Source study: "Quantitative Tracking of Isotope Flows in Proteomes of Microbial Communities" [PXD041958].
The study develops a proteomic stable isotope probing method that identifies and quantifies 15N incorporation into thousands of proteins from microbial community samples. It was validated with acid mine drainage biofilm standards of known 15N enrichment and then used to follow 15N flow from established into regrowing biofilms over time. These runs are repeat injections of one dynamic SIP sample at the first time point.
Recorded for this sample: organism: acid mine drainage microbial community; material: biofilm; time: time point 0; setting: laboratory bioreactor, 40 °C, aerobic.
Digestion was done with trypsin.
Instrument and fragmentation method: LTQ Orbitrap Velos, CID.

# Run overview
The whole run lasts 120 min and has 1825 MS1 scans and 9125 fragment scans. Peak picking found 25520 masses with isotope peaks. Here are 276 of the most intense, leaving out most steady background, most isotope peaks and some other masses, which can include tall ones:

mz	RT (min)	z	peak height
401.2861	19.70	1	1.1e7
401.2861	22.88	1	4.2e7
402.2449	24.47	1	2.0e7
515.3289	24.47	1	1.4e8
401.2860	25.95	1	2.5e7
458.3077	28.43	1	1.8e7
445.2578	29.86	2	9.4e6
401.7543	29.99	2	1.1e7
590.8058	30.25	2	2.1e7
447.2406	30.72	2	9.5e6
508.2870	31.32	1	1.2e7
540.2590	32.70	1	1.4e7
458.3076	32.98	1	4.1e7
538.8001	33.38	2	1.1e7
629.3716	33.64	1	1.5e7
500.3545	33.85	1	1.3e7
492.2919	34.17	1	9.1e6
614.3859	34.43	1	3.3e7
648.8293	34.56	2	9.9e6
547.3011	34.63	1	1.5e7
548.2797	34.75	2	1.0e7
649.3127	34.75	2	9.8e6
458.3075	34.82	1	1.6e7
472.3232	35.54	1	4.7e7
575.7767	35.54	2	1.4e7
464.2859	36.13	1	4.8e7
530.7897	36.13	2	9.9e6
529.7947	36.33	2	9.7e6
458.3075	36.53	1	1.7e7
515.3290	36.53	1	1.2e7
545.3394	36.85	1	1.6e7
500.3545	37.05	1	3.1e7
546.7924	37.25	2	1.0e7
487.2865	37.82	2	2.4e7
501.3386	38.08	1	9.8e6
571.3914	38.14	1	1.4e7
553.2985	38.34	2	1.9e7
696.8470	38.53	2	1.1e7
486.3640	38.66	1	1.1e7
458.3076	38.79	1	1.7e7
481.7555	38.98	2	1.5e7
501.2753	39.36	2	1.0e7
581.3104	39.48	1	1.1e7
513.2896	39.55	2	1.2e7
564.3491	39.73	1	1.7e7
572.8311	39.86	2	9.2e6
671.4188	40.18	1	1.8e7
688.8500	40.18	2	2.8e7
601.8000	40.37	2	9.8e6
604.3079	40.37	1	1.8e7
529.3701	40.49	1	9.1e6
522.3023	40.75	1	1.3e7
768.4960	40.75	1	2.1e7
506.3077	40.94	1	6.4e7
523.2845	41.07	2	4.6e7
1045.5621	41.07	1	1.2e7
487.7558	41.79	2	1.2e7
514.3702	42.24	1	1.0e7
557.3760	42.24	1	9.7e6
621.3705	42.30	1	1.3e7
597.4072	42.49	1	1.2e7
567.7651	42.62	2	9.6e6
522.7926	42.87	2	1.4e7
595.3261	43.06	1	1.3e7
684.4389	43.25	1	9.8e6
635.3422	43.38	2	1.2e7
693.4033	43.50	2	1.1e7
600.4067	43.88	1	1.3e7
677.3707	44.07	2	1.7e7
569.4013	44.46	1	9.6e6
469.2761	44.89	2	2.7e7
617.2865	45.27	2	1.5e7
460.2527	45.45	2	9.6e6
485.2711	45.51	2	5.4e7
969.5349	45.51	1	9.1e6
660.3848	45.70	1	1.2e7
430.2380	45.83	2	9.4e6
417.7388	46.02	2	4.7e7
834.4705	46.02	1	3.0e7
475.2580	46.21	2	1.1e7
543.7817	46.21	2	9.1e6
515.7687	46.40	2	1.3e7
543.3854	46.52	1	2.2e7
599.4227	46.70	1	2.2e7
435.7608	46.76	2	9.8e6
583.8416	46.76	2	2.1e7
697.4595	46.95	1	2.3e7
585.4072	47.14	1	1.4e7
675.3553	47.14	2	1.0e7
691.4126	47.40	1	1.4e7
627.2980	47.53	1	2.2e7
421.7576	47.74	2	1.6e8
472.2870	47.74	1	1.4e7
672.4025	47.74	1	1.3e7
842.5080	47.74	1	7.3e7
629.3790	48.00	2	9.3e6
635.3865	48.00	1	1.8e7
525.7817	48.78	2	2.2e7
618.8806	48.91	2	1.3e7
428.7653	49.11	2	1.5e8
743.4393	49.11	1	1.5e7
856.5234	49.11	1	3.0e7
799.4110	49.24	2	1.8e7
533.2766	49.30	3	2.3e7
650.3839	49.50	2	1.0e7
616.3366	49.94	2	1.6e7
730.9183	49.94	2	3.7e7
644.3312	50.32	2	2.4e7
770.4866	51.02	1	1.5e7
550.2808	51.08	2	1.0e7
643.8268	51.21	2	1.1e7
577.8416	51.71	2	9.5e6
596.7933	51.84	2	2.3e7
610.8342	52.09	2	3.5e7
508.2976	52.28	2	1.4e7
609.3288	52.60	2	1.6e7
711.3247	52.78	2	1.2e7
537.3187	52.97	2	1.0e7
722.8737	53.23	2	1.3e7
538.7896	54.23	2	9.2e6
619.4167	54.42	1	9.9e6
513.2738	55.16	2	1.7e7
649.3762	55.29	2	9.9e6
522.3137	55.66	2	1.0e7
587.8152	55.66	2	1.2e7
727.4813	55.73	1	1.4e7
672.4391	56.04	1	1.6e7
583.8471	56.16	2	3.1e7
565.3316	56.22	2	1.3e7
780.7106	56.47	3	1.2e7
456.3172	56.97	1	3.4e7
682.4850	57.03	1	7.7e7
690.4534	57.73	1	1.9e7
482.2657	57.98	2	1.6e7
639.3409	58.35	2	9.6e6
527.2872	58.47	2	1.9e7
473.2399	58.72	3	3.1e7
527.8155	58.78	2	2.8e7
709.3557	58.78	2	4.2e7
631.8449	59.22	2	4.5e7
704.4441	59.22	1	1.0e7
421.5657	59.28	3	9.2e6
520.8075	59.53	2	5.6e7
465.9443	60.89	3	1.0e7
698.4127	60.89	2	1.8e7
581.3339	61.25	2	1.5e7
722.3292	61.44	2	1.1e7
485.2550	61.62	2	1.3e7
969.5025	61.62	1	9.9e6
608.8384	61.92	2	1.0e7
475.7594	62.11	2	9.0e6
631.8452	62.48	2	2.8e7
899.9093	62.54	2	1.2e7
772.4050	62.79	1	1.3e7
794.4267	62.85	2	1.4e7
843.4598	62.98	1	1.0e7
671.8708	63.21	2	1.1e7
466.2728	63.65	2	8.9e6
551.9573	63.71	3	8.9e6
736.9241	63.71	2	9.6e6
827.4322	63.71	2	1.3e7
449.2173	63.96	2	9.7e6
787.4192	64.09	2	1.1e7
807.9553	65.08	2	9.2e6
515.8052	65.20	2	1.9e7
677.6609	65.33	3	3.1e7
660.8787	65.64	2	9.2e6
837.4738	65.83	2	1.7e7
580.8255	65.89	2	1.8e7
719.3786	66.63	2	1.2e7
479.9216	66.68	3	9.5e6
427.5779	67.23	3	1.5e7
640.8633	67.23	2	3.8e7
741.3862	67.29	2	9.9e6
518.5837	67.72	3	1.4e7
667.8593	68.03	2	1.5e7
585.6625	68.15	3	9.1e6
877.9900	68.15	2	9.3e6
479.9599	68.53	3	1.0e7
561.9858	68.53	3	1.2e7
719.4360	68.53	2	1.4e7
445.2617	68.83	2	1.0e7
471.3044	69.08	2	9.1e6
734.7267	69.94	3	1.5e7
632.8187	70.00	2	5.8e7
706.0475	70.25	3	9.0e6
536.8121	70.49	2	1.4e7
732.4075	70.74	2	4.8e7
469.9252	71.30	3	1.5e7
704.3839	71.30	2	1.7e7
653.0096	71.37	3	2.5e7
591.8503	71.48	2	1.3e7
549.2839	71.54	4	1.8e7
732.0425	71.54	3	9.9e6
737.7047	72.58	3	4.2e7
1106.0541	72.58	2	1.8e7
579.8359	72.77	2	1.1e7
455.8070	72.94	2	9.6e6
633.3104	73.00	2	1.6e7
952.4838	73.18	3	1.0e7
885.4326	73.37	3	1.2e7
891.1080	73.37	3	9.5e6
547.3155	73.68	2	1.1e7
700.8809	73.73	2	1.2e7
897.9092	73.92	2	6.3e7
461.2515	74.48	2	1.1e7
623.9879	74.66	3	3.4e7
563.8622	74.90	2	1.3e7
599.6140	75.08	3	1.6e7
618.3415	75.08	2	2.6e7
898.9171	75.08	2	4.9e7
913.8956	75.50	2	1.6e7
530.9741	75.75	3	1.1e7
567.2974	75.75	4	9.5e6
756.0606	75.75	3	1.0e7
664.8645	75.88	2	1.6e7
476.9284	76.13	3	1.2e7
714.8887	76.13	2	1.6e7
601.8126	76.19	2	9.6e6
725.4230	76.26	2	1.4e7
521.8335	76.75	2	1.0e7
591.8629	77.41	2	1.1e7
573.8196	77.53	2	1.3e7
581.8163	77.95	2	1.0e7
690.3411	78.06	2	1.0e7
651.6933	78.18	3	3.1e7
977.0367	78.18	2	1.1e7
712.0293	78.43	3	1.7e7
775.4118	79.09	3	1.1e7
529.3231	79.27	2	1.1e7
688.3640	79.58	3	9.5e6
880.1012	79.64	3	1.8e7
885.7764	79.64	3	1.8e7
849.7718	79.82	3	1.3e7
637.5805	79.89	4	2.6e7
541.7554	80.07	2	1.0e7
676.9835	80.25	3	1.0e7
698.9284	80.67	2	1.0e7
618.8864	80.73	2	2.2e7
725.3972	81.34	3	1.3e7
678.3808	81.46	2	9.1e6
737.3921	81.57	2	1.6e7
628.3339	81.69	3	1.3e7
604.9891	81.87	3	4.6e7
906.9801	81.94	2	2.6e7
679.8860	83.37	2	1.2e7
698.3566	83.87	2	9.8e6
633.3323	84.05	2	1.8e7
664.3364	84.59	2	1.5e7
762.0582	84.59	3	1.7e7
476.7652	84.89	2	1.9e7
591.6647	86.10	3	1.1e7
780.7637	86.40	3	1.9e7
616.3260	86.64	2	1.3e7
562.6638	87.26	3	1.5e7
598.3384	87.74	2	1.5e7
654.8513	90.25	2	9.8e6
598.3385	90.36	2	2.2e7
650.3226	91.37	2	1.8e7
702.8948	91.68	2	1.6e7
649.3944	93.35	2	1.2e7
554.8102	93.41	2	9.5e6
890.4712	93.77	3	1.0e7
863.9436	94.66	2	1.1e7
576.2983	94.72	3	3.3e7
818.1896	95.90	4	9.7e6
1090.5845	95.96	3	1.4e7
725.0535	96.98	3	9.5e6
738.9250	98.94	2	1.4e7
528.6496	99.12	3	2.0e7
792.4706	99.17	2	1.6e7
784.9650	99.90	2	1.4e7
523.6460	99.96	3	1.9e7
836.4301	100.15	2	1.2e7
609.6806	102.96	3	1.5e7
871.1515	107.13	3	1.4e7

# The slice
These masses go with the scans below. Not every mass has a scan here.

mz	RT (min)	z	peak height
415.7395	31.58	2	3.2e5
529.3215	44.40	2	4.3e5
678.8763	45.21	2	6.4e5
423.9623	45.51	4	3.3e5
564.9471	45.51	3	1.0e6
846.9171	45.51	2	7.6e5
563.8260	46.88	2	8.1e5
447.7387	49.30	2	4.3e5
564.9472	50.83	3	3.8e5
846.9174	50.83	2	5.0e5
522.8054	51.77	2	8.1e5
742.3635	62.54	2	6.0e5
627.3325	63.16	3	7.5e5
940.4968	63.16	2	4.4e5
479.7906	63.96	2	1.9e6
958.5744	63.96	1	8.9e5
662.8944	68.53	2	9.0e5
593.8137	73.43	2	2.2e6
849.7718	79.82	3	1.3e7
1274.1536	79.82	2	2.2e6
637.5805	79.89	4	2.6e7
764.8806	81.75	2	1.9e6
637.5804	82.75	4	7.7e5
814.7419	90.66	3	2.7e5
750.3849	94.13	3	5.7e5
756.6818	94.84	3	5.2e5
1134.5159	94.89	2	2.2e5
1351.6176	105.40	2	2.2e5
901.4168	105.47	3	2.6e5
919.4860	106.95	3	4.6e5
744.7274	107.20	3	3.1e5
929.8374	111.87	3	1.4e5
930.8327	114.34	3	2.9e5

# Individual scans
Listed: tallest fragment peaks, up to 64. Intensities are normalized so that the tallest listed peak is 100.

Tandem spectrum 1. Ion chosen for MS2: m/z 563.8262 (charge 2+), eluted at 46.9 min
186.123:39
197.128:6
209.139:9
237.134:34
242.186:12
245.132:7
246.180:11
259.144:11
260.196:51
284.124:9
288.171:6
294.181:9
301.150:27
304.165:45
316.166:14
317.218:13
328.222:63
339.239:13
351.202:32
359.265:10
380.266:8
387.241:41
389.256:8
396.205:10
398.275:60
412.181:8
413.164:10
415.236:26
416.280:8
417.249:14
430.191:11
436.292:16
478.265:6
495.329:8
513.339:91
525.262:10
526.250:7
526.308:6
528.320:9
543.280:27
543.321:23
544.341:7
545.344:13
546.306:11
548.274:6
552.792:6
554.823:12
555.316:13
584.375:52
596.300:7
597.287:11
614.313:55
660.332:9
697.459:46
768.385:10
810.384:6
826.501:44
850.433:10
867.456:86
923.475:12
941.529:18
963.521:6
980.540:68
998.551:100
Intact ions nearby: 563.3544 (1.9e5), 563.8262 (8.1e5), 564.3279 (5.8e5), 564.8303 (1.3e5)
Best candidate: KGDELAPGVLK
Probability correct: 0.99
Assignments:
y10 998.551
y5 513.339
b9 867.456
b10 980.540
y4-H2O 398.275
b6 614.313
y6 584.375
y2 260.196
y7 697.459
y8 826.501
b2 186.123
b3 301.150
b5 543.280
y9 941.529
precursor-NH3^2+ 555.316
precursor-H2O^2+ 554.823
y2-H2O 242.186
b6-NH3 597.287
b4 430.191
b5-H2O 525.262
b8 768.385
b4-NH3 413.164
b9-NH3 850.433
y3 359.265
b3-NH3 284.124
b4-H2O 412.181
b5-NH3 526.250
b6-H2O 596.300
b10-NH3 963.521

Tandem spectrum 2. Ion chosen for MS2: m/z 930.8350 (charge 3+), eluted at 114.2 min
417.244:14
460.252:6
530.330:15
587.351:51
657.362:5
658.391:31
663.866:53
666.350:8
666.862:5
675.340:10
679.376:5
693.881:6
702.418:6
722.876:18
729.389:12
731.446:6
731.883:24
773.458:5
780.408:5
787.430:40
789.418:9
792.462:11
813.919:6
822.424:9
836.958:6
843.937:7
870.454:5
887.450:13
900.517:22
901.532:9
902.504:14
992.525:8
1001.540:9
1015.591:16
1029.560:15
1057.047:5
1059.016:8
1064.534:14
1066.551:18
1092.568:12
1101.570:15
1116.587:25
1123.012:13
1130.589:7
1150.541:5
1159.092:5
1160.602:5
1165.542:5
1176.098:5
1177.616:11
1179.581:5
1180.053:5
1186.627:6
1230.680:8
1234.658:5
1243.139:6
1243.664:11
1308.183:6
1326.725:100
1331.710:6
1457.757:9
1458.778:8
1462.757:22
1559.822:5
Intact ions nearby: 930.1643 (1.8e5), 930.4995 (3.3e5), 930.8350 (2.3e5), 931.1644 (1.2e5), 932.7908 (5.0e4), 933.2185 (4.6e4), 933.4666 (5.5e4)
Best candidate: LLKEAFAEISGATMPLSQ(deam)IEAGLLER with an M+2 precursor
Probability correct: 0.90
Assignments:
y12 1326.725
y12^2+ 663.866
y5 587.351
y7 787.430
y6 658.391
y10 1116.587
b14^2+ 731.883
b14 1462.757
y8 900.517
b14-H2O^2+ 722.876
b9 1015.591
y4 530.330
y9 1029.560
b21^2+ 1101.570
b8 902.504
y3 417.244
y17^2+ 887.450
b21-H2O^2+ 1092.568
y13^2+ 729.389
b23-H2O^2+ 1177.616
b19^2+ 1001.540
y13 1457.757
b12 1230.680
b19-H2O^2+ 992.525
y16^2+ 843.937
b23^2+ 1186.627
b16^2+ 836.958
b13 1331.710
b6 702.418
b13-H2O^2+ 657.362
b7 773.458
b24-NH3^2+ 1234.658
b20-H2O^2+ 1057.047
b15^2+ 780.408
b15 1559.822

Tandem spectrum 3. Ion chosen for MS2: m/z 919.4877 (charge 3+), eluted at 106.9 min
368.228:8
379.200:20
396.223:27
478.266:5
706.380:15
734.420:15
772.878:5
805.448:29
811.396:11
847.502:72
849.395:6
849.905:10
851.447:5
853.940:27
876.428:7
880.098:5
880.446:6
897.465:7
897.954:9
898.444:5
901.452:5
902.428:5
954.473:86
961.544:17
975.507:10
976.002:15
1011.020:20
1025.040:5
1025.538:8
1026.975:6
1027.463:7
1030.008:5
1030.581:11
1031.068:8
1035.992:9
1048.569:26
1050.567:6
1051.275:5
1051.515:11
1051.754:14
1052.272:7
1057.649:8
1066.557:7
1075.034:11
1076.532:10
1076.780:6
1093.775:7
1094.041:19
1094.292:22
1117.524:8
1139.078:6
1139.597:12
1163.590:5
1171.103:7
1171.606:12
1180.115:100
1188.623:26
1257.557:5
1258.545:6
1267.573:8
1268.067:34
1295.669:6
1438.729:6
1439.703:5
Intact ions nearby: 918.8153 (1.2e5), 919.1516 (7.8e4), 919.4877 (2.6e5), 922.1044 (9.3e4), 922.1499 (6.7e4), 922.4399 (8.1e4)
Best candidate: ANPIPIQIPIGSEDNFSGVVDLVTMK with an M+2 precursor
Probability correct: 0.90
Assignments:
y22^2+ 1180.115
y18^2+ 954.473
b8 847.502
y7 805.448
b4 396.223
y10 1048.569
y19^2+ 1011.020
y3 379.200
y9 961.544
b7 734.420
y6 706.380
y22-NH3^2+ 1171.606
y20^2+ 1075.034
a4 368.228
b10 1057.649
y22-H2O^2+ 1171.103
y16^2+ 849.395
y4 478.266

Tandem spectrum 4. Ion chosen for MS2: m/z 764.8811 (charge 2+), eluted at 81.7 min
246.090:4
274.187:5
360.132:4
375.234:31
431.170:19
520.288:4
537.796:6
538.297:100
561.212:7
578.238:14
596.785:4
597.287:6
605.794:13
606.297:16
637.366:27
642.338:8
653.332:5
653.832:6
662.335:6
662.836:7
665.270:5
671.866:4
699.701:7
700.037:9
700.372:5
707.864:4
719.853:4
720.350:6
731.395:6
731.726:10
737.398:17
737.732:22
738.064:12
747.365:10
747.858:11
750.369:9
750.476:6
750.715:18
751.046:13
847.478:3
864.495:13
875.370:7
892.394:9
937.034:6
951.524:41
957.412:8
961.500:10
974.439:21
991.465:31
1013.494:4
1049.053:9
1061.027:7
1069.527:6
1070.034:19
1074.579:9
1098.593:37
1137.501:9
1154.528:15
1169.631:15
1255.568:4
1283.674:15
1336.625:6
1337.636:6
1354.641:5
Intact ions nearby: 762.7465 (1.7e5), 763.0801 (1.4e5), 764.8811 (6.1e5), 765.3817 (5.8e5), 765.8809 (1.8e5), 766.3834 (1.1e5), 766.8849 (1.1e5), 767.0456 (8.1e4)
Best candidate: NMNAFSNLVYTVR
Probability correct: 0.99
Assignments:
y4 538.297
y8 951.524
y9 1098.593
y3 375.234
b9 991.465
y5 637.366
b9-NH3 974.439
b4 431.170
b10 1154.528
y11 1283.674
y10 1169.631
b5 578.238
y7 864.495
b8 892.394
b10-NH3 1137.501
y11^2+ 642.338
b8-NH3 875.370
b5-NH3 561.212
b12-H2O M+1 1337.636
b12-H2O 1336.625
b12 1354.641
y2 274.187
b6 665.270
b3 360.132
y12^2+ 707.864
y4-H2O 520.288
b2 246.090
b11 1255.568

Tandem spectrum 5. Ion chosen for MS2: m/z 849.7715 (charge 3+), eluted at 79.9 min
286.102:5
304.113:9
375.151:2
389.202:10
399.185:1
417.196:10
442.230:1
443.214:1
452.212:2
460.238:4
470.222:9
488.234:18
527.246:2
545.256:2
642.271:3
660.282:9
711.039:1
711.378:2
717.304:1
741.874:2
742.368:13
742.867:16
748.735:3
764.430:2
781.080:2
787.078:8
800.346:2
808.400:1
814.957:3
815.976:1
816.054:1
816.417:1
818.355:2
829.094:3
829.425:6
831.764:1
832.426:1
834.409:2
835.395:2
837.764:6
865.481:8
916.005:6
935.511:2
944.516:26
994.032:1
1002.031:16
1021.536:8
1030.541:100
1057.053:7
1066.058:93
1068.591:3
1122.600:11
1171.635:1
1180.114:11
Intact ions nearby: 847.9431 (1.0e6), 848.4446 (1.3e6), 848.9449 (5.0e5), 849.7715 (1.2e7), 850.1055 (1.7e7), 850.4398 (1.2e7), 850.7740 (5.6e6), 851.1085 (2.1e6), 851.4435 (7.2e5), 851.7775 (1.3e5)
Best candidate: TSDIAGDGTTTATVLAHAIYREGVK
Probability correct: 0.90
Assignments:
y20^2+ 1030.541
y21^2+ 1066.058
y18^2+ 944.516
b5 488.234
y19^2+ 1002.031
y23^2+ 1180.114
y22^2+ 1122.600
b4 417.196
a4 389.202
b5-H2O 470.222
b3 304.113
b7 660.282
y23^3+ 787.078
y20-H2O^2+ 1021.536
y16^2+ 865.481
y21-H2O^2+ 1057.053
y17^2+ 916.005
b3-H2O 286.102
a5 460.238
y22^3+ 748.735
y15^2+ 814.957
b7-H2O 642.271
b6-H2O 527.246
int(DGTT) 375.151
b6 545.256
y14^2+ 764.430
b9 818.355
y18-H2O^2+ 935.511
b9-H2O 800.346
b4-H2O 399.185
b8 717.304

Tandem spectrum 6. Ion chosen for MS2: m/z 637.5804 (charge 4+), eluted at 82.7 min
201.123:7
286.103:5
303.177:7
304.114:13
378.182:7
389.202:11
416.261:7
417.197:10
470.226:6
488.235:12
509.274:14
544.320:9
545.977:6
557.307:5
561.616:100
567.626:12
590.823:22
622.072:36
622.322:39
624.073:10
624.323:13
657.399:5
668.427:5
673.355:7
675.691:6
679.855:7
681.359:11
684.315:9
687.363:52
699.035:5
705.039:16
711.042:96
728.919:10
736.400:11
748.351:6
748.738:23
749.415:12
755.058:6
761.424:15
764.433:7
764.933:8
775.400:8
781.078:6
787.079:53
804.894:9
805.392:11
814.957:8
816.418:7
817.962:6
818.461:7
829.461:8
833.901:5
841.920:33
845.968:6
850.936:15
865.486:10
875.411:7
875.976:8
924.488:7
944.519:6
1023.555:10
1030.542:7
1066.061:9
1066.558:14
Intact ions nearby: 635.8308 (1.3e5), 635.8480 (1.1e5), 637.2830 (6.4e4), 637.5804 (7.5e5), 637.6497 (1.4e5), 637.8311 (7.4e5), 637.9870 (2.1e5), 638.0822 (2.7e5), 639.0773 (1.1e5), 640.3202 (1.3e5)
The same neutral mass as scan 5, at another charge, but 3 min later. Recurring here: that scan's y14^2+, y15^2+, y16^2+, y18^2+, y20^2+, y21^2+, y22^3+ and y23^3+.
Best candidate: TSDIAGDGTTTATVLAHAIYREGVK
Probability correct: 0.90
Assignments:
y21^3+ 711.042
y23^3+ 787.079
y20^3+ 687.363
y22^3+ 748.738
y21^2+ M+1 1066.558
b3 304.114
b5 488.235
a4 389.202
b4 417.197
y13^2+ 728.919
y16^2+ 865.486
y21^2+ 1066.061
y15^2+ 814.957
y14^2+ M+1 764.933
y20^2+ 1030.542
y14^2+ 764.433
y18^2+ 944.519
b5-H2O 470.226
b3-H2O 286.103

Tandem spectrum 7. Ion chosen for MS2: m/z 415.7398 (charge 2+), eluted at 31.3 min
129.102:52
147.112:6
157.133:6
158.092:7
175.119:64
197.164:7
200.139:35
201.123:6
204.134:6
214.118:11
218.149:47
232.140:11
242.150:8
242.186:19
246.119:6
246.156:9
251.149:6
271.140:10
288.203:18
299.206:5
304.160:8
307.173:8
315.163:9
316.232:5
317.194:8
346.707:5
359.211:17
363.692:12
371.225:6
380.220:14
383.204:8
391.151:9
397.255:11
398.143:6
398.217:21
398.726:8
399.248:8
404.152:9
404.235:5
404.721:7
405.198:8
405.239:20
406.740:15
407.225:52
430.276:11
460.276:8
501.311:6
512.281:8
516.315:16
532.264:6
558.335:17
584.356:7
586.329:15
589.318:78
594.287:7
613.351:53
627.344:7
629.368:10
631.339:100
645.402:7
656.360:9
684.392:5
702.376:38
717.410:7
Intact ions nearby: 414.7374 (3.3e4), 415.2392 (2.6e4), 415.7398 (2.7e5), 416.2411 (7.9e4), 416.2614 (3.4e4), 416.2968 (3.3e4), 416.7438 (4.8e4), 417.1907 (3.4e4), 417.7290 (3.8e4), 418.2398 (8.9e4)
Best candidate: KADLEVR
Probability correct: 0.50
Alternative assignments: AKDVLER, probability 0.15
Different peptides fit this precursor.
Assignments for the leading candidate:
y5 631.339
y1 175.119
precursor-NH3^2+ 407.225
y6 702.376
b2 200.139
y4 516.315
b3 315.163
b6 656.360
y1-NH3 158.092

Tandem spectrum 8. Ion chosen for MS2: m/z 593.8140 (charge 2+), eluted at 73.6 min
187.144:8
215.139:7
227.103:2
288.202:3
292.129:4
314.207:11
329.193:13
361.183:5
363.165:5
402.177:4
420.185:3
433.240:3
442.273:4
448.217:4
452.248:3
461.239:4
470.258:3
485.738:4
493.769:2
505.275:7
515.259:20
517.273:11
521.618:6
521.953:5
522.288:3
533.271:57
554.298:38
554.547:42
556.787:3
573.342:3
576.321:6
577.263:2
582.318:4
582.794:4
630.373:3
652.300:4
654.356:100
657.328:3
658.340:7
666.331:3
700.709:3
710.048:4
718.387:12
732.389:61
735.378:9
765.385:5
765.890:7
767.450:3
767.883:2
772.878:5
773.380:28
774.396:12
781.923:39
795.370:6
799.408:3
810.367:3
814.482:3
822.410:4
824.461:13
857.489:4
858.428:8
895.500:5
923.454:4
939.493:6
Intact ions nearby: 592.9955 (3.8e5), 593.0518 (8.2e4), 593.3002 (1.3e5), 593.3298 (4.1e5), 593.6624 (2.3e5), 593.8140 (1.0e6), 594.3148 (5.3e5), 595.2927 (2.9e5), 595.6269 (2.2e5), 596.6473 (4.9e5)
Best candidate: SGFAGLPDLPGR
Probability correct: 0.99
Assignments:
y6 654.356
b6 533.271
b6-H2O 515.259
y3 329.193
y8 824.461
b9 858.428
a6 505.275
y9 895.500
b4 363.165
b5-H2O 402.177
b3 292.129
y4 442.273
b5 420.185
y7 767.450

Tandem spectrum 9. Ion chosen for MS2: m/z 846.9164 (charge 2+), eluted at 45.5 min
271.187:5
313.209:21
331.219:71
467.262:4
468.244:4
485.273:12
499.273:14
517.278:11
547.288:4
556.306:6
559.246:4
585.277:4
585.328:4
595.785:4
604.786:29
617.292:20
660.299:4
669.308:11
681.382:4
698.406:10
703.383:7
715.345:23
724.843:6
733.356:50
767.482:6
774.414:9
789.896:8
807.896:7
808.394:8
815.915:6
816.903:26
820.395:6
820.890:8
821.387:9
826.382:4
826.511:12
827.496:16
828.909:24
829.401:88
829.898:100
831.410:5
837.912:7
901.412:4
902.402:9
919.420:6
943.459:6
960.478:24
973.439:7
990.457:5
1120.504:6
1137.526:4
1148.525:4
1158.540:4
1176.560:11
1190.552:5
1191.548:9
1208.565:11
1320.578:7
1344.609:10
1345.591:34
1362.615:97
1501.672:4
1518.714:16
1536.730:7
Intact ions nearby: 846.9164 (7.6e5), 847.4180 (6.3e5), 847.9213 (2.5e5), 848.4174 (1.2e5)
Best candidate: NLKEAFAGESQ(deam)AN(deam)RR
Probability correct: 0.95
Assignments:
b13 1362.615
y2 331.219
y6 733.356
b13-NH3 1345.591
y11^2+ 604.786
b9 960.478
y6-H2O 715.345
y2-H2O 313.209
b14 1518.714
y4-H2O 499.273
b4 485.273
y11 1208.565
b11 1176.560
y12^2+ 669.308
b13-H2O 1344.609
y8-NH3 902.402
y11-NH3 1191.548
b7 774.414
y14^2+ 789.896
b6 703.383
y9-NH3 973.439
precursor-H2O^2+ 837.912
y12-NH3 1320.578
y8 919.420
b9-NH3 943.459
y10-NH3 1120.504
y13-NH3^2+ 724.843
b5 556.306
y9 990.457
y11-H2O 1190.552
b4-NH3 468.244
y11-H2O^2+ 595.785
b4-H2O 467.262
y8-H2O 901.412
b11-H2O 1158.540
y10 1137.526
y12-H2O^2+ 660.299

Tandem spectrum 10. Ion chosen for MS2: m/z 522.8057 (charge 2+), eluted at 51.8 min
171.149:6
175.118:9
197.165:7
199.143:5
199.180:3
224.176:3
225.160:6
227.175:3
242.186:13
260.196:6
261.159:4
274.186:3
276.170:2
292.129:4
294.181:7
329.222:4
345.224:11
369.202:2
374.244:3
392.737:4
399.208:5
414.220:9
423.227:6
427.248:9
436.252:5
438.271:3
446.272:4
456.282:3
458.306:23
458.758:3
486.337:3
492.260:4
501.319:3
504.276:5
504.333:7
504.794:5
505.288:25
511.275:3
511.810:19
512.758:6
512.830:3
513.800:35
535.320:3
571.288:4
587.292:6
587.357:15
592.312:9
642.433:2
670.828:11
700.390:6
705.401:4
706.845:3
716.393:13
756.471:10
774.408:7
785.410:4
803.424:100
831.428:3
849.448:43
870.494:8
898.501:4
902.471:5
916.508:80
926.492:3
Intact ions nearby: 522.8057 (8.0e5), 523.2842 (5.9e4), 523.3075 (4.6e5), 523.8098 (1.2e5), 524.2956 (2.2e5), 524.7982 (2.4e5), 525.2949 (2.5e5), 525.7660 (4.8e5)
Best candidate: KLSEELGIR
Probability correct: 0.99
Assignments:
y7 803.424
y8 916.508
precursor-H2O^2+ 513.800
y4 458.306
y5 587.357
b2 242.186
y6 716.393
y3 345.224
y1 175.118
b8 870.494
y5^2+ 294.181
b6 700.390
b2-NH3 225.160
b3 329.222
y7-H2O 785.410
y8-H2O 898.501
b2-H2O 224.176
y8^2+ 458.758

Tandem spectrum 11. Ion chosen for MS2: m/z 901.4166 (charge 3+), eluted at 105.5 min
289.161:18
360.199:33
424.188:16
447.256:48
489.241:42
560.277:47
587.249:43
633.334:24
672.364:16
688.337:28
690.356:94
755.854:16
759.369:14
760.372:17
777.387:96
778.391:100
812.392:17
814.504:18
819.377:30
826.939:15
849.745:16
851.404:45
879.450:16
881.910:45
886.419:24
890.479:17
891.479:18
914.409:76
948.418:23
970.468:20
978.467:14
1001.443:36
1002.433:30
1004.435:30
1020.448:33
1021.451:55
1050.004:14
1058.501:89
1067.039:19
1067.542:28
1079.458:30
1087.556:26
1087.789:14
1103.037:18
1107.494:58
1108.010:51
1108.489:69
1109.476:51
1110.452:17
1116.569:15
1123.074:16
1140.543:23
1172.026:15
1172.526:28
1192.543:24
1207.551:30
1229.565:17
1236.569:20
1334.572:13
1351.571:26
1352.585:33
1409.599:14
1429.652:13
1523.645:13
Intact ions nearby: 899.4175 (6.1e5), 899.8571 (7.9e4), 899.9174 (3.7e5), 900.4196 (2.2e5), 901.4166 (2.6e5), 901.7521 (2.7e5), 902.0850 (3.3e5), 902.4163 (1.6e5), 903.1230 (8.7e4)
Best candidate: EFFYPMVSPAGGNILMEMQAEAGGR
Probability correct: 0.99
Assignments:
y21^2+ 1058.501
b7 914.409
y6 560.277
y17^2+ 851.404
b4 587.249
y5 489.241
b8 1001.443
y4 360.199
y8 819.377
y10 1079.458
y7 688.337
y11 1192.543
a7 886.419
y9 948.418
y3 289.161
b3 424.188

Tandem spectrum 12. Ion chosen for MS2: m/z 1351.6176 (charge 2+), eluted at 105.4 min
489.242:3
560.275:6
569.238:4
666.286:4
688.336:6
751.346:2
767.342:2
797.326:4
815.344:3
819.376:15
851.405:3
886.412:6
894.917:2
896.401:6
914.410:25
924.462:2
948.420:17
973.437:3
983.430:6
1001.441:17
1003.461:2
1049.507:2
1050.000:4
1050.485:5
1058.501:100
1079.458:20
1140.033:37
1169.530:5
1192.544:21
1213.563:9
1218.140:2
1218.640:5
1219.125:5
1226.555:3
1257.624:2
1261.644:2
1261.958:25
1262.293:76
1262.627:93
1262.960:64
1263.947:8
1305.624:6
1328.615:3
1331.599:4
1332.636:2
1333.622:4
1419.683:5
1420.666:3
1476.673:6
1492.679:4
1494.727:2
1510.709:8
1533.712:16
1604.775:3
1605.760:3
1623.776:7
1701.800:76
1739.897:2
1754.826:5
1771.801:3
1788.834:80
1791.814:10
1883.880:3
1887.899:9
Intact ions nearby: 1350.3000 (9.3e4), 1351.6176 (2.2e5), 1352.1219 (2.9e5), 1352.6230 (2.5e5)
The same neutral mass as scan 11, in a different charge state and at about the same time. Shared peaks include scan 11's y6, y7, y8, y9, y10, y11, y17^2+ and y21^2+.
Best candidate: EFFYPMVSPAGGNILMEMQAEAGGR
Probability correct: 0.99
Assignments:
y21^2+ 1058.501
y18 1788.834
y17 1701.800
y22^2+ 1140.033
b7 914.410
y11 1192.544
y10 1079.458
b8 1001.441
y9 948.420
y15 1533.712
y8 819.376
y19 1887.899
y23^2+ 1213.563
b14 1510.709
b15 1623.776
y7 688.336
y12 1305.624
y18-NH3^2+ 886.412
b7-H2O 896.401
y6 560.275
b8-H2O 983.430
b16 1754.826
b10 1169.530
b14-H2O 1492.679
b4-H2O 569.238
b6-H2O 797.326
b5-H2O 666.286
y18-NH3 1771.801
b17 1883.880
b6 815.344
b15-H2O 1605.760
y5 489.242
b11 1226.555
y17^2+ 851.405
y18^2+ 894.917

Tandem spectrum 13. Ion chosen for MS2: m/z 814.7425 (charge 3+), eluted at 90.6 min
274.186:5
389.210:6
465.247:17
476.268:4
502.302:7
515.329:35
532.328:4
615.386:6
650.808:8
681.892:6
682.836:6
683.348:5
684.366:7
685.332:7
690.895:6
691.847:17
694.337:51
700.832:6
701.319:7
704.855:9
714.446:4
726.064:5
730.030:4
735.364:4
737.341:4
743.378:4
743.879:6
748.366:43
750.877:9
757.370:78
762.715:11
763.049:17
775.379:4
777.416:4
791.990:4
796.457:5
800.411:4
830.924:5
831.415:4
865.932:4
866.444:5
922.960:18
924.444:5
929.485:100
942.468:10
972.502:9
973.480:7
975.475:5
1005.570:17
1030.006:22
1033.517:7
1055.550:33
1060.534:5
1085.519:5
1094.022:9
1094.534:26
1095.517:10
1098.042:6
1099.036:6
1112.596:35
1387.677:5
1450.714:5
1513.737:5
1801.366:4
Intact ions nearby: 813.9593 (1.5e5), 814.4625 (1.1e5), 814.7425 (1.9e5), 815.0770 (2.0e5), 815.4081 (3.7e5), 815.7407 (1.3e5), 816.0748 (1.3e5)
Best candidate: TENHSFILLPETMPDGALVMAR
Probability correct: 0.90
Assignments:
y9 929.485
b13^2+ 757.370
y13^2+ 694.337
b13-H2O^2+ 748.366
b9 1055.550
b12^2+ 691.847
y9^2+ 465.247
b8 942.468
y14^2+ 750.877
y18-NH3^2+ 972.502
y13-H2O^2+ 685.332
b19^2+ 1033.517
b20^2+ 1099.036
y20-NH3^2+ 1098.042
y13 1387.677
y10 1060.534
b13 1513.737
b18-NH3^2+ 975.475
y4 476.268

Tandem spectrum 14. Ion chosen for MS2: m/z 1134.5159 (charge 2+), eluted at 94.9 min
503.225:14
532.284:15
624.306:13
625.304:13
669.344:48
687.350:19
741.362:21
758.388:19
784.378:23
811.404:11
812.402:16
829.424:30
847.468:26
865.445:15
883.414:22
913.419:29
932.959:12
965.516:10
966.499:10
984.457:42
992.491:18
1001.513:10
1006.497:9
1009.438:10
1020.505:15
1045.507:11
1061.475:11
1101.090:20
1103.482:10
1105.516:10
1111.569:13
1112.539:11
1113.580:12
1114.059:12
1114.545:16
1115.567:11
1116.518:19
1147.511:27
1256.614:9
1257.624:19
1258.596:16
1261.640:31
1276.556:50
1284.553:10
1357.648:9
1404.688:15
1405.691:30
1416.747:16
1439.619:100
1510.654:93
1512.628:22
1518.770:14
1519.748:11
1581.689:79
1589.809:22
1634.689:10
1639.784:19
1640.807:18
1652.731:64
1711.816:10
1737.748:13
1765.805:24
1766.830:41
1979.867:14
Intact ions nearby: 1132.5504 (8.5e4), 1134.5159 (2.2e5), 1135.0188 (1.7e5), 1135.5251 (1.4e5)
Best candidate: SNMAVIAAAYQ(deam)YAQ(deam)DHGWAAK
Probability correct: 0.99
Assignments:
y12 1439.619
y13 1510.654
y14 1581.689
y15 1652.731
y11 1276.556
y6 669.344
y9 984.457
b9 829.424
y8 913.419
y10 1147.511
y16 1765.805
y7 784.378
y16^2+ 883.414
b8-NH3 741.362
b8 758.388
b7 687.350
b10 992.491
b9-NH3 812.402
y5 532.284
b18 1979.867
b5 503.225
y17^2+ 932.959
b9-H2O 811.404
b20^2+ 1061.475

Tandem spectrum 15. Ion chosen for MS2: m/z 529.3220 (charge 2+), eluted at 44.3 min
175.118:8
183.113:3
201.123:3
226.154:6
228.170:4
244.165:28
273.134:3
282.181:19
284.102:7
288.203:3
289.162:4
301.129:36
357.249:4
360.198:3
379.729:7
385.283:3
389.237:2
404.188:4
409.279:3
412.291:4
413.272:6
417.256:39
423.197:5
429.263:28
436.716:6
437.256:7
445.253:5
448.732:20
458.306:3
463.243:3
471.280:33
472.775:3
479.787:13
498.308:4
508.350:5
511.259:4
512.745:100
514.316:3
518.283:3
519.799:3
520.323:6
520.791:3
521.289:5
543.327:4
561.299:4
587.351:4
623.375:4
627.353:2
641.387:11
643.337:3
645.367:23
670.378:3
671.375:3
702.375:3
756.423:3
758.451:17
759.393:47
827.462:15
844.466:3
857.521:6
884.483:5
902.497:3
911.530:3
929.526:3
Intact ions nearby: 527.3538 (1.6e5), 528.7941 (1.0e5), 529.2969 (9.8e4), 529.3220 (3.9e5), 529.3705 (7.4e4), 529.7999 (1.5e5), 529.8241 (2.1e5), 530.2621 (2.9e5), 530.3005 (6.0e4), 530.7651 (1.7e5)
Best candidate: VTVLLN(deam)NRK
Probability correct: 0.99
Assignments:
y3 417.256
y7^2+ 429.263
y5 645.367
b3-H2O 282.181
y6 758.451
y8^2+ 479.787
b6 641.387
y6^2+ 379.729
y7 857.521
b4 413.272
b5-H2O 508.350
b6-H2O 623.375
b8 911.530
a4 385.283
b2 201.123
b2-H2O 183.113

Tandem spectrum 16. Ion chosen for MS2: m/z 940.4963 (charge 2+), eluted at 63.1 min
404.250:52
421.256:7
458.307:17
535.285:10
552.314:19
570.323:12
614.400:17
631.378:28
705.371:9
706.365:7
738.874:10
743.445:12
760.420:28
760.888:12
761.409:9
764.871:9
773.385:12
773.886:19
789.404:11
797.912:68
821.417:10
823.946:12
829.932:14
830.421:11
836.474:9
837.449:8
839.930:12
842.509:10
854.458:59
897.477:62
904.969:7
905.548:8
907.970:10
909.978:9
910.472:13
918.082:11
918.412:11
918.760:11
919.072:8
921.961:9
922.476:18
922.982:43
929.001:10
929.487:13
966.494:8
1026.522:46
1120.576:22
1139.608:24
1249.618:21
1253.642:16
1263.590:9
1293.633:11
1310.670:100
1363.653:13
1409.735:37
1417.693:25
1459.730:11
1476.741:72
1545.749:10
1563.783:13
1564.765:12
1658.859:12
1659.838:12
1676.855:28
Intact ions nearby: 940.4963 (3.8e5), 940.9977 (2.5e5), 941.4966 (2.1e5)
Best candidate: ATIGQVGNLEHENISIGK
Probability correct: 0.99
Assignments:
y12 1310.670
b14 1476.741
y15^2+ 797.912
y8 897.477
b9 854.458
y4 404.250
y9 1026.522
y13 1409.735
y7 760.420
y6 631.378
b16 1676.855
y10 1139.608
b11 1120.576
b12 1249.618
b15-NH3^2+ 773.886
b6-H2O 552.314
y11 1253.642
b16-H2O^2+ 829.932
b13 1363.653
b15 1563.783
b15-H2O^2+ 773.385
b6 570.323
b16-NH3 1659.838
b16-H2O 1658.859
y14-NH3^2+ 760.888
y12-NH3 1293.633
b14-NH3 1459.730
y15-NH3^2+ 789.404
b16-NH3^2+ 830.421
b14^2+ 738.874
b15-H2O 1545.749
y13^2+ 705.371
b9-H2O 836.474
b9-NH3 837.449
b10-NH3 966.494
y17^2+ 904.969

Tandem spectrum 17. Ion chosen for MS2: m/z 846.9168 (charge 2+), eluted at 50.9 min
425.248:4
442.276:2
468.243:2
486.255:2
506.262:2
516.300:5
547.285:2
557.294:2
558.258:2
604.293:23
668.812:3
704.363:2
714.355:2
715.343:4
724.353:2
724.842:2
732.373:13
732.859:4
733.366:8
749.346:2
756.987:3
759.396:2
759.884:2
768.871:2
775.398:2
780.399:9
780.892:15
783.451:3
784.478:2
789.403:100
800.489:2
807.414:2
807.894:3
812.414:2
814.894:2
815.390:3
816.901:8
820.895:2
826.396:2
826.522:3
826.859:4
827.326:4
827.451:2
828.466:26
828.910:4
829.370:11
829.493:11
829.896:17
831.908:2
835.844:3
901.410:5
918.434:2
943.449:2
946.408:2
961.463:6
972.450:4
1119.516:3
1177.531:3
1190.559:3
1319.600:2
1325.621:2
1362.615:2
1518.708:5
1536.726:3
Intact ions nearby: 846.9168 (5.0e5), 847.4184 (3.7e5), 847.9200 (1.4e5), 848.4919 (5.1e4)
Best candidate: N(deam)LKEAFAGESQ(deam)ANRR
Probability correct: 0.98
Assignments:
y14^2+ 789.403
y11^2+ 604.293
y14-NH3^2+ 780.892
y6 732.373
y14-H2O^2+ 780.399
y13^2+ M+1 733.366
b9 961.463
y4 516.300
y8-NH3 901.410
b14 1518.708
y6-NH3 715.343
y13^2+ 732.859
y9-NH3 972.450
y10-NH3 1119.516
y11-NH3 1190.559
y12^2+ 668.812
b11 1177.531
b8-NH3 815.390
b7 775.398
y12-NH3 1319.600
b4 486.255
y13-NH3^2+ 724.353
y6-H2O 714.355
b5 557.294
y8 918.434
b4-H2O 468.243
b13 1362.615
b6 704.363
b9-H2O 943.449

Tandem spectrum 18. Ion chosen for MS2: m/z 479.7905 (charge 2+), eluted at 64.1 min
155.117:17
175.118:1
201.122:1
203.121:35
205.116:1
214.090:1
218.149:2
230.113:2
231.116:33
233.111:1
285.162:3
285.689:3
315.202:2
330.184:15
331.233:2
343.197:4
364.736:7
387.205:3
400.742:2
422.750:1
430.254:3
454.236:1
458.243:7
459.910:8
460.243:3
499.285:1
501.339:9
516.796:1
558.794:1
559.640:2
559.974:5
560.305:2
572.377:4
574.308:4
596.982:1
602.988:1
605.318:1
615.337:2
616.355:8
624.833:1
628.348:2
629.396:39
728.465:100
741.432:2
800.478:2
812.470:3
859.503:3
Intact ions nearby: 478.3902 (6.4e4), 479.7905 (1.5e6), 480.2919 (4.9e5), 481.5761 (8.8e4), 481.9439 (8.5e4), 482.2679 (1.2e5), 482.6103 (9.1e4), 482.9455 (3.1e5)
Best candidate: VMVGAGLLAK
Probability correct: 0.99
Assignments:
y8 728.465
y7 629.396
a2 203.121
b2 231.116
b3 330.184
y5 501.339
b5 458.243
y8^2+ 364.736
y6 572.377
y9^2+ 430.254
b9 812.470
b4 387.205
y9 859.503
b8 741.432
y2 218.149
y7^2+ 315.202
y3 331.233
b7 628.348
y2-NH3 201.122

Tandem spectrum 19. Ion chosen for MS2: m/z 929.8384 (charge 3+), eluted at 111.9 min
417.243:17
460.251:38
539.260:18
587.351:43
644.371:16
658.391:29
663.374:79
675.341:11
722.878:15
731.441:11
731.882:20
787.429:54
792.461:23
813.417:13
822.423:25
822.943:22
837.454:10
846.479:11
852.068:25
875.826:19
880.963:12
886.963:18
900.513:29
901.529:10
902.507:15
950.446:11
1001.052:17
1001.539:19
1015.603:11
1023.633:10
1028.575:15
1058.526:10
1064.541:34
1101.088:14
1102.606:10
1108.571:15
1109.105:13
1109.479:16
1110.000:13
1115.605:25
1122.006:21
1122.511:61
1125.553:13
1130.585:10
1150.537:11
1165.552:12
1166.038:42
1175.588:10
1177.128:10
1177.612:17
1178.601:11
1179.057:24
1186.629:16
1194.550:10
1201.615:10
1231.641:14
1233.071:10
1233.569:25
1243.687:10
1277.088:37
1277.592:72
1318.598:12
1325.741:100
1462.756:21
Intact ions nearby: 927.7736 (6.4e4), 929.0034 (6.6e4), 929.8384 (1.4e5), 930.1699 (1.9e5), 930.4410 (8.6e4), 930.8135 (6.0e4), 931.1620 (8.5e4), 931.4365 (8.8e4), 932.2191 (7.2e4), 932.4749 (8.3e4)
Best candidate: LLKEAFAEISGATMPLSQIEAGLLER
Probability correct: 0.90
Assignments:
y12 1325.741
y12^2+ 663.374
y7 787.429
y5 587.351
y6 658.391
y8 900.513
y10 1115.605
b14 1462.756
b14^2+ 731.882
y17^2+ 886.963
y3 417.243
b23-NH3^2+ 1177.612
b19^2+ 1001.052
y21-NH3^2+ 1108.571
b14-H2O^2+ 722.878
b8 902.507
y9 1028.575
b21^2+ 1101.088
b23-H2O^2+ 1177.128
b10 1102.606

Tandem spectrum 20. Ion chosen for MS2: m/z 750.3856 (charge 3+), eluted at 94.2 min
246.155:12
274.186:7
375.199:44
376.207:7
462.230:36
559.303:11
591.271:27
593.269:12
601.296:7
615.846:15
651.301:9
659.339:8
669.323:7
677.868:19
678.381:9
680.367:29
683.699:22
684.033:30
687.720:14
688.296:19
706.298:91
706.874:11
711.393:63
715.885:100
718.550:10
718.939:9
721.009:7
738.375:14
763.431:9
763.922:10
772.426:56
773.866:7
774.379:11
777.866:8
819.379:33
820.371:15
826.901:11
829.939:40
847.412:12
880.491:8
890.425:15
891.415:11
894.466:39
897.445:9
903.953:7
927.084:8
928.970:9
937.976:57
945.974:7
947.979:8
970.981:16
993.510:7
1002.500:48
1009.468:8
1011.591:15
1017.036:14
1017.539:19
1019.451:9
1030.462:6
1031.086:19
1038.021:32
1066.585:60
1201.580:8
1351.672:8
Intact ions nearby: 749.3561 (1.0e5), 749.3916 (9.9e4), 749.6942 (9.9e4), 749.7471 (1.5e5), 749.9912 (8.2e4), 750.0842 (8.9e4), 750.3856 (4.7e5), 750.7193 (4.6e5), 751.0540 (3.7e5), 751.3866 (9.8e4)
Best candidate: IDRNTYQILLEALDESEAR
Probability correct: 0.99
Assignments:
b12^2+ 715.885
y6 706.298
b16^2+ 937.976
b13^2+ 772.426
b17^2+ 1002.500
y3 375.199
b14^2+ 829.939
b15^2+ 894.466
y4 462.230
y7 819.379
b18^2+ 1038.021
b11^2+ 680.367
y5 591.271
y6-H2O 688.296
b10^2+ 615.846
y8 890.425
y2 246.155
b9^2+ 559.303
b12-H2O^2+ 706.874
b16-H2O^2+ 928.970

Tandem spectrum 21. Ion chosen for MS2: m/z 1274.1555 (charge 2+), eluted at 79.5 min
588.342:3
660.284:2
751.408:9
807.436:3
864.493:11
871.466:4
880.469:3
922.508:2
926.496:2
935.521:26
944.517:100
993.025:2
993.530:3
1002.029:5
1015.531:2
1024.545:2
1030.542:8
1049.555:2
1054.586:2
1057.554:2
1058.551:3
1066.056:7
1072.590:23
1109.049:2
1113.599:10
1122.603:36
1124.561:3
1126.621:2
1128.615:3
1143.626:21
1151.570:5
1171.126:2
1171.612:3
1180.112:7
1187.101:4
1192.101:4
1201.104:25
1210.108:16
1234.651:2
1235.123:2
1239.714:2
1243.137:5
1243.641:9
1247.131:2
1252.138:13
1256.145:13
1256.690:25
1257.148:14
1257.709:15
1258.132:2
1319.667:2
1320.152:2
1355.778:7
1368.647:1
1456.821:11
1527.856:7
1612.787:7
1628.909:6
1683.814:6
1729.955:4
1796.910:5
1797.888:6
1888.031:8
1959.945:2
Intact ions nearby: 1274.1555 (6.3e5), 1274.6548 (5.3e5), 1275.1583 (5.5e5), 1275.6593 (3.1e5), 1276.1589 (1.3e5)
The same neutral mass as scan 5, at another charge and at about the same time. Recurring here: scan 5's b7, y18^2+, y19^2+, y20^2+, y21^2+, y22^2+ and y23^2+.
Best candidate: TSDIAGDGTTTATVLAHAIYREGVK
Probability correct: 0.99
Assignments:
y18^2+ 944.517
y22^2+ 1122.603
y8 935.521
b24^2+ 1201.104
y9 1072.590
y10 1143.626
y7 864.493
y13 1456.821
y22-H2O^2+ 1113.599
y6 751.408
y20^2+ 1030.542
y18 1888.031
y14 1527.856
y12 1355.778
b17 1612.787
y21^2+ 1066.056
y23^2+ 1180.112
b18 1683.814
y15 1628.909
y19^2+ 1002.029
b23^2+ 1151.570
b19 1796.910
b24-H2O^2+ 1192.101
y16 1729.955
y5 588.342
y19-NH3^2+ 993.530
y23-NH3^2+ 1171.612
y21-NH3^2+ 1057.554
b7 660.284
b20 1959.945
y19-H2O^2+ 993.025
y9-H2O 1054.586

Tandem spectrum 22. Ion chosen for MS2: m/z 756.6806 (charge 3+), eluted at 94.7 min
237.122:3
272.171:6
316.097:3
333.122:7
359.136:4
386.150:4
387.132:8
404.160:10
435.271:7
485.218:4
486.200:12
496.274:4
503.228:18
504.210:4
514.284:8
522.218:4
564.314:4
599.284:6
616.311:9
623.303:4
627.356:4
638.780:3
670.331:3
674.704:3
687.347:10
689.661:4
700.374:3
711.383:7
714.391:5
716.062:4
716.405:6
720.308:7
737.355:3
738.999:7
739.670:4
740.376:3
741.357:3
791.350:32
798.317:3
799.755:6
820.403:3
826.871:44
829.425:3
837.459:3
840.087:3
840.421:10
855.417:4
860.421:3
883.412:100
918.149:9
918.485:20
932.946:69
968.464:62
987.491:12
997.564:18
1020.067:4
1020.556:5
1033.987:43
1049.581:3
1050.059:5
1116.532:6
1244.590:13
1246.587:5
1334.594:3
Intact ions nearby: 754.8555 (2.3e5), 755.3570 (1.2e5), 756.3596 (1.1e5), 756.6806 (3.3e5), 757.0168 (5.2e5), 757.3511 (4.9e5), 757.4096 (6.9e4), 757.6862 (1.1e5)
Best candidate: SNMAVIAAAYQ(deam)YAQ(deam)DHGWAAK
Probability correct: 0.45
Assignments:
y16^2+ 883.412
y17^2+ 932.946
y18^2+ 968.464
y15^2+ 826.871
y19^2+ 1033.987
y14^2+ 791.350
b5 503.228
b5-NH3 486.200
b4 404.160
b7 687.347
b6 616.311
b4-NH3 387.132
y12^2+ 720.308
b3 333.122
b6-NH3 599.284
b5-H2O 485.218
b4-H2O 386.150
y19^3+ 689.661
y11^2+ 638.780
b9 829.425
b3-NH3 316.097
b8-H2O 740.376
b8-NH3 741.357

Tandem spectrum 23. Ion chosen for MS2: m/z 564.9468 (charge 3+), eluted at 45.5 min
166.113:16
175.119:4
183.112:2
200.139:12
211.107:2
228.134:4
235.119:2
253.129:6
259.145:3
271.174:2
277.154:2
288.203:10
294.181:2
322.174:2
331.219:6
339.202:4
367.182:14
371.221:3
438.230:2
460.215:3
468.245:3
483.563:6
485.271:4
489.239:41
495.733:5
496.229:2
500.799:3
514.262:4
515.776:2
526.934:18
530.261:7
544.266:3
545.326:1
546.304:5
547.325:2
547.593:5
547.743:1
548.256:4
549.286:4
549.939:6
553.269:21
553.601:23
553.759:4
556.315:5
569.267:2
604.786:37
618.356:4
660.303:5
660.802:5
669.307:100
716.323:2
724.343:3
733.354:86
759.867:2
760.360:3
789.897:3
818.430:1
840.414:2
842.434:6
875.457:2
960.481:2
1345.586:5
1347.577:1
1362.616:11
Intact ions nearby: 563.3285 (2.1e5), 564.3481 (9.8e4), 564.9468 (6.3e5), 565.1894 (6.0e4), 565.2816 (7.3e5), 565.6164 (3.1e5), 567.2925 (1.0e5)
Same neutral mass as scan 9, in a different charge state and at about the same time. Shared peaks include that scan's b4, b9, b13, y2, y6, y11^2+, y12^2+ and y14^2+.
Best candidate: NLKEAFAGESQ(deam)AN(deam)RR
Probability correct: 0.95
Assignments:
y12^2+ 669.307
y6 733.354
y13^3+ 489.239
y11^2+ 604.786
y14^3+ 526.934
y2^2+ 166.113
y6^2+ 367.182
a2 200.139
b13 1362.616
y2 331.219
b13-NH3 1345.586
y9^2+ 495.733
y12-H2O^2+ M+1 660.802
y12-H2O^2+ 660.303
y1 175.119
b4 485.271
b2 228.134
b3-NH3 339.202
b4-NH3 468.245
y8^2+ 460.215
y4^2+ 259.145
y14^2+ 789.897
y13-H2O^2+ 724.343
b9 960.481
b14^2+ 759.867
y10^2+ 569.267
b2-NH3 211.107

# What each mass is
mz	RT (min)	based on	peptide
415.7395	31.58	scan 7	KADLEVR (only a guess)
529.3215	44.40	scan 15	VTVLLN(deam)NRK
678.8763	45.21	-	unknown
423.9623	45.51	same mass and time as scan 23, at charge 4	NLKEAFAGESQ(deam)AN(deam)RR
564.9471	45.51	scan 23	NLKEAFAGESQ(deam)AN(deam)RR
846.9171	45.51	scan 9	NLKEAFAGESQ(deam)AN(deam)RR
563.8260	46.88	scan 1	KGDELAPGVLK
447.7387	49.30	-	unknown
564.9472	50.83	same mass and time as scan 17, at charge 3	N(deam)LKEAFAGESQ(deam)ANRR
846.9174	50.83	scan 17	N(deam)LKEAFAGESQ(deam)ANRR
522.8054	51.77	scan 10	KLSEELGIR
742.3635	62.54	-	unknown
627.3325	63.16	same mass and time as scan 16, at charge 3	ATIGQVGNLEHENISIGK
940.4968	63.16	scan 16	ATIGQVGNLEHENISIGK
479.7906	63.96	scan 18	VMVGAGLLAK
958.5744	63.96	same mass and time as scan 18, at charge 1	VMVGAGLLAK
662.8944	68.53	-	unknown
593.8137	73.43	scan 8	SGFAGLPDLPGR
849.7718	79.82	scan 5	TSDIAGDGTTTATVLAHAIYREGVK
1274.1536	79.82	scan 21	TSDIAGDGTTTATVLAHAIYREGVK
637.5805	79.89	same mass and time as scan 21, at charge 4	TSDIAGDGTTTATVLAHAIYREGVK
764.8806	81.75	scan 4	NMNAFSNLVYTVR
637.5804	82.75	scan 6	TSDIAGDGTTTATVLAHAIYREGVK
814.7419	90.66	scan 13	TENHSFILLPETMPDGALVMAR
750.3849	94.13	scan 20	IDRNTYQILLEALDESEAR
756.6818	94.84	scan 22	SNMAVIAAAYQ(deam)YAQ(deam)DHGWAAK (only a guess)
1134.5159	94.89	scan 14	SNMAVIAAAYQ(deam)YAQ(deam)DHGWAAK
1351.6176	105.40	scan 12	EFFYPMVSPAGGNILMEMQAEAGGR
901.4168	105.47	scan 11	EFFYPMVSPAGGNILMEMQAEAGGR
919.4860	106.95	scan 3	ANPIPIQIPIGSEDNFSGVVDLVTMK with an M+2 precursor
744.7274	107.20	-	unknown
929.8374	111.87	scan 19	LLKEAFAEISGATMPLSQIEAGLLER
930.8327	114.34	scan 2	LLKEAFAEISGATMPLSQ(deam)IEAGLLER with an M+2 precursor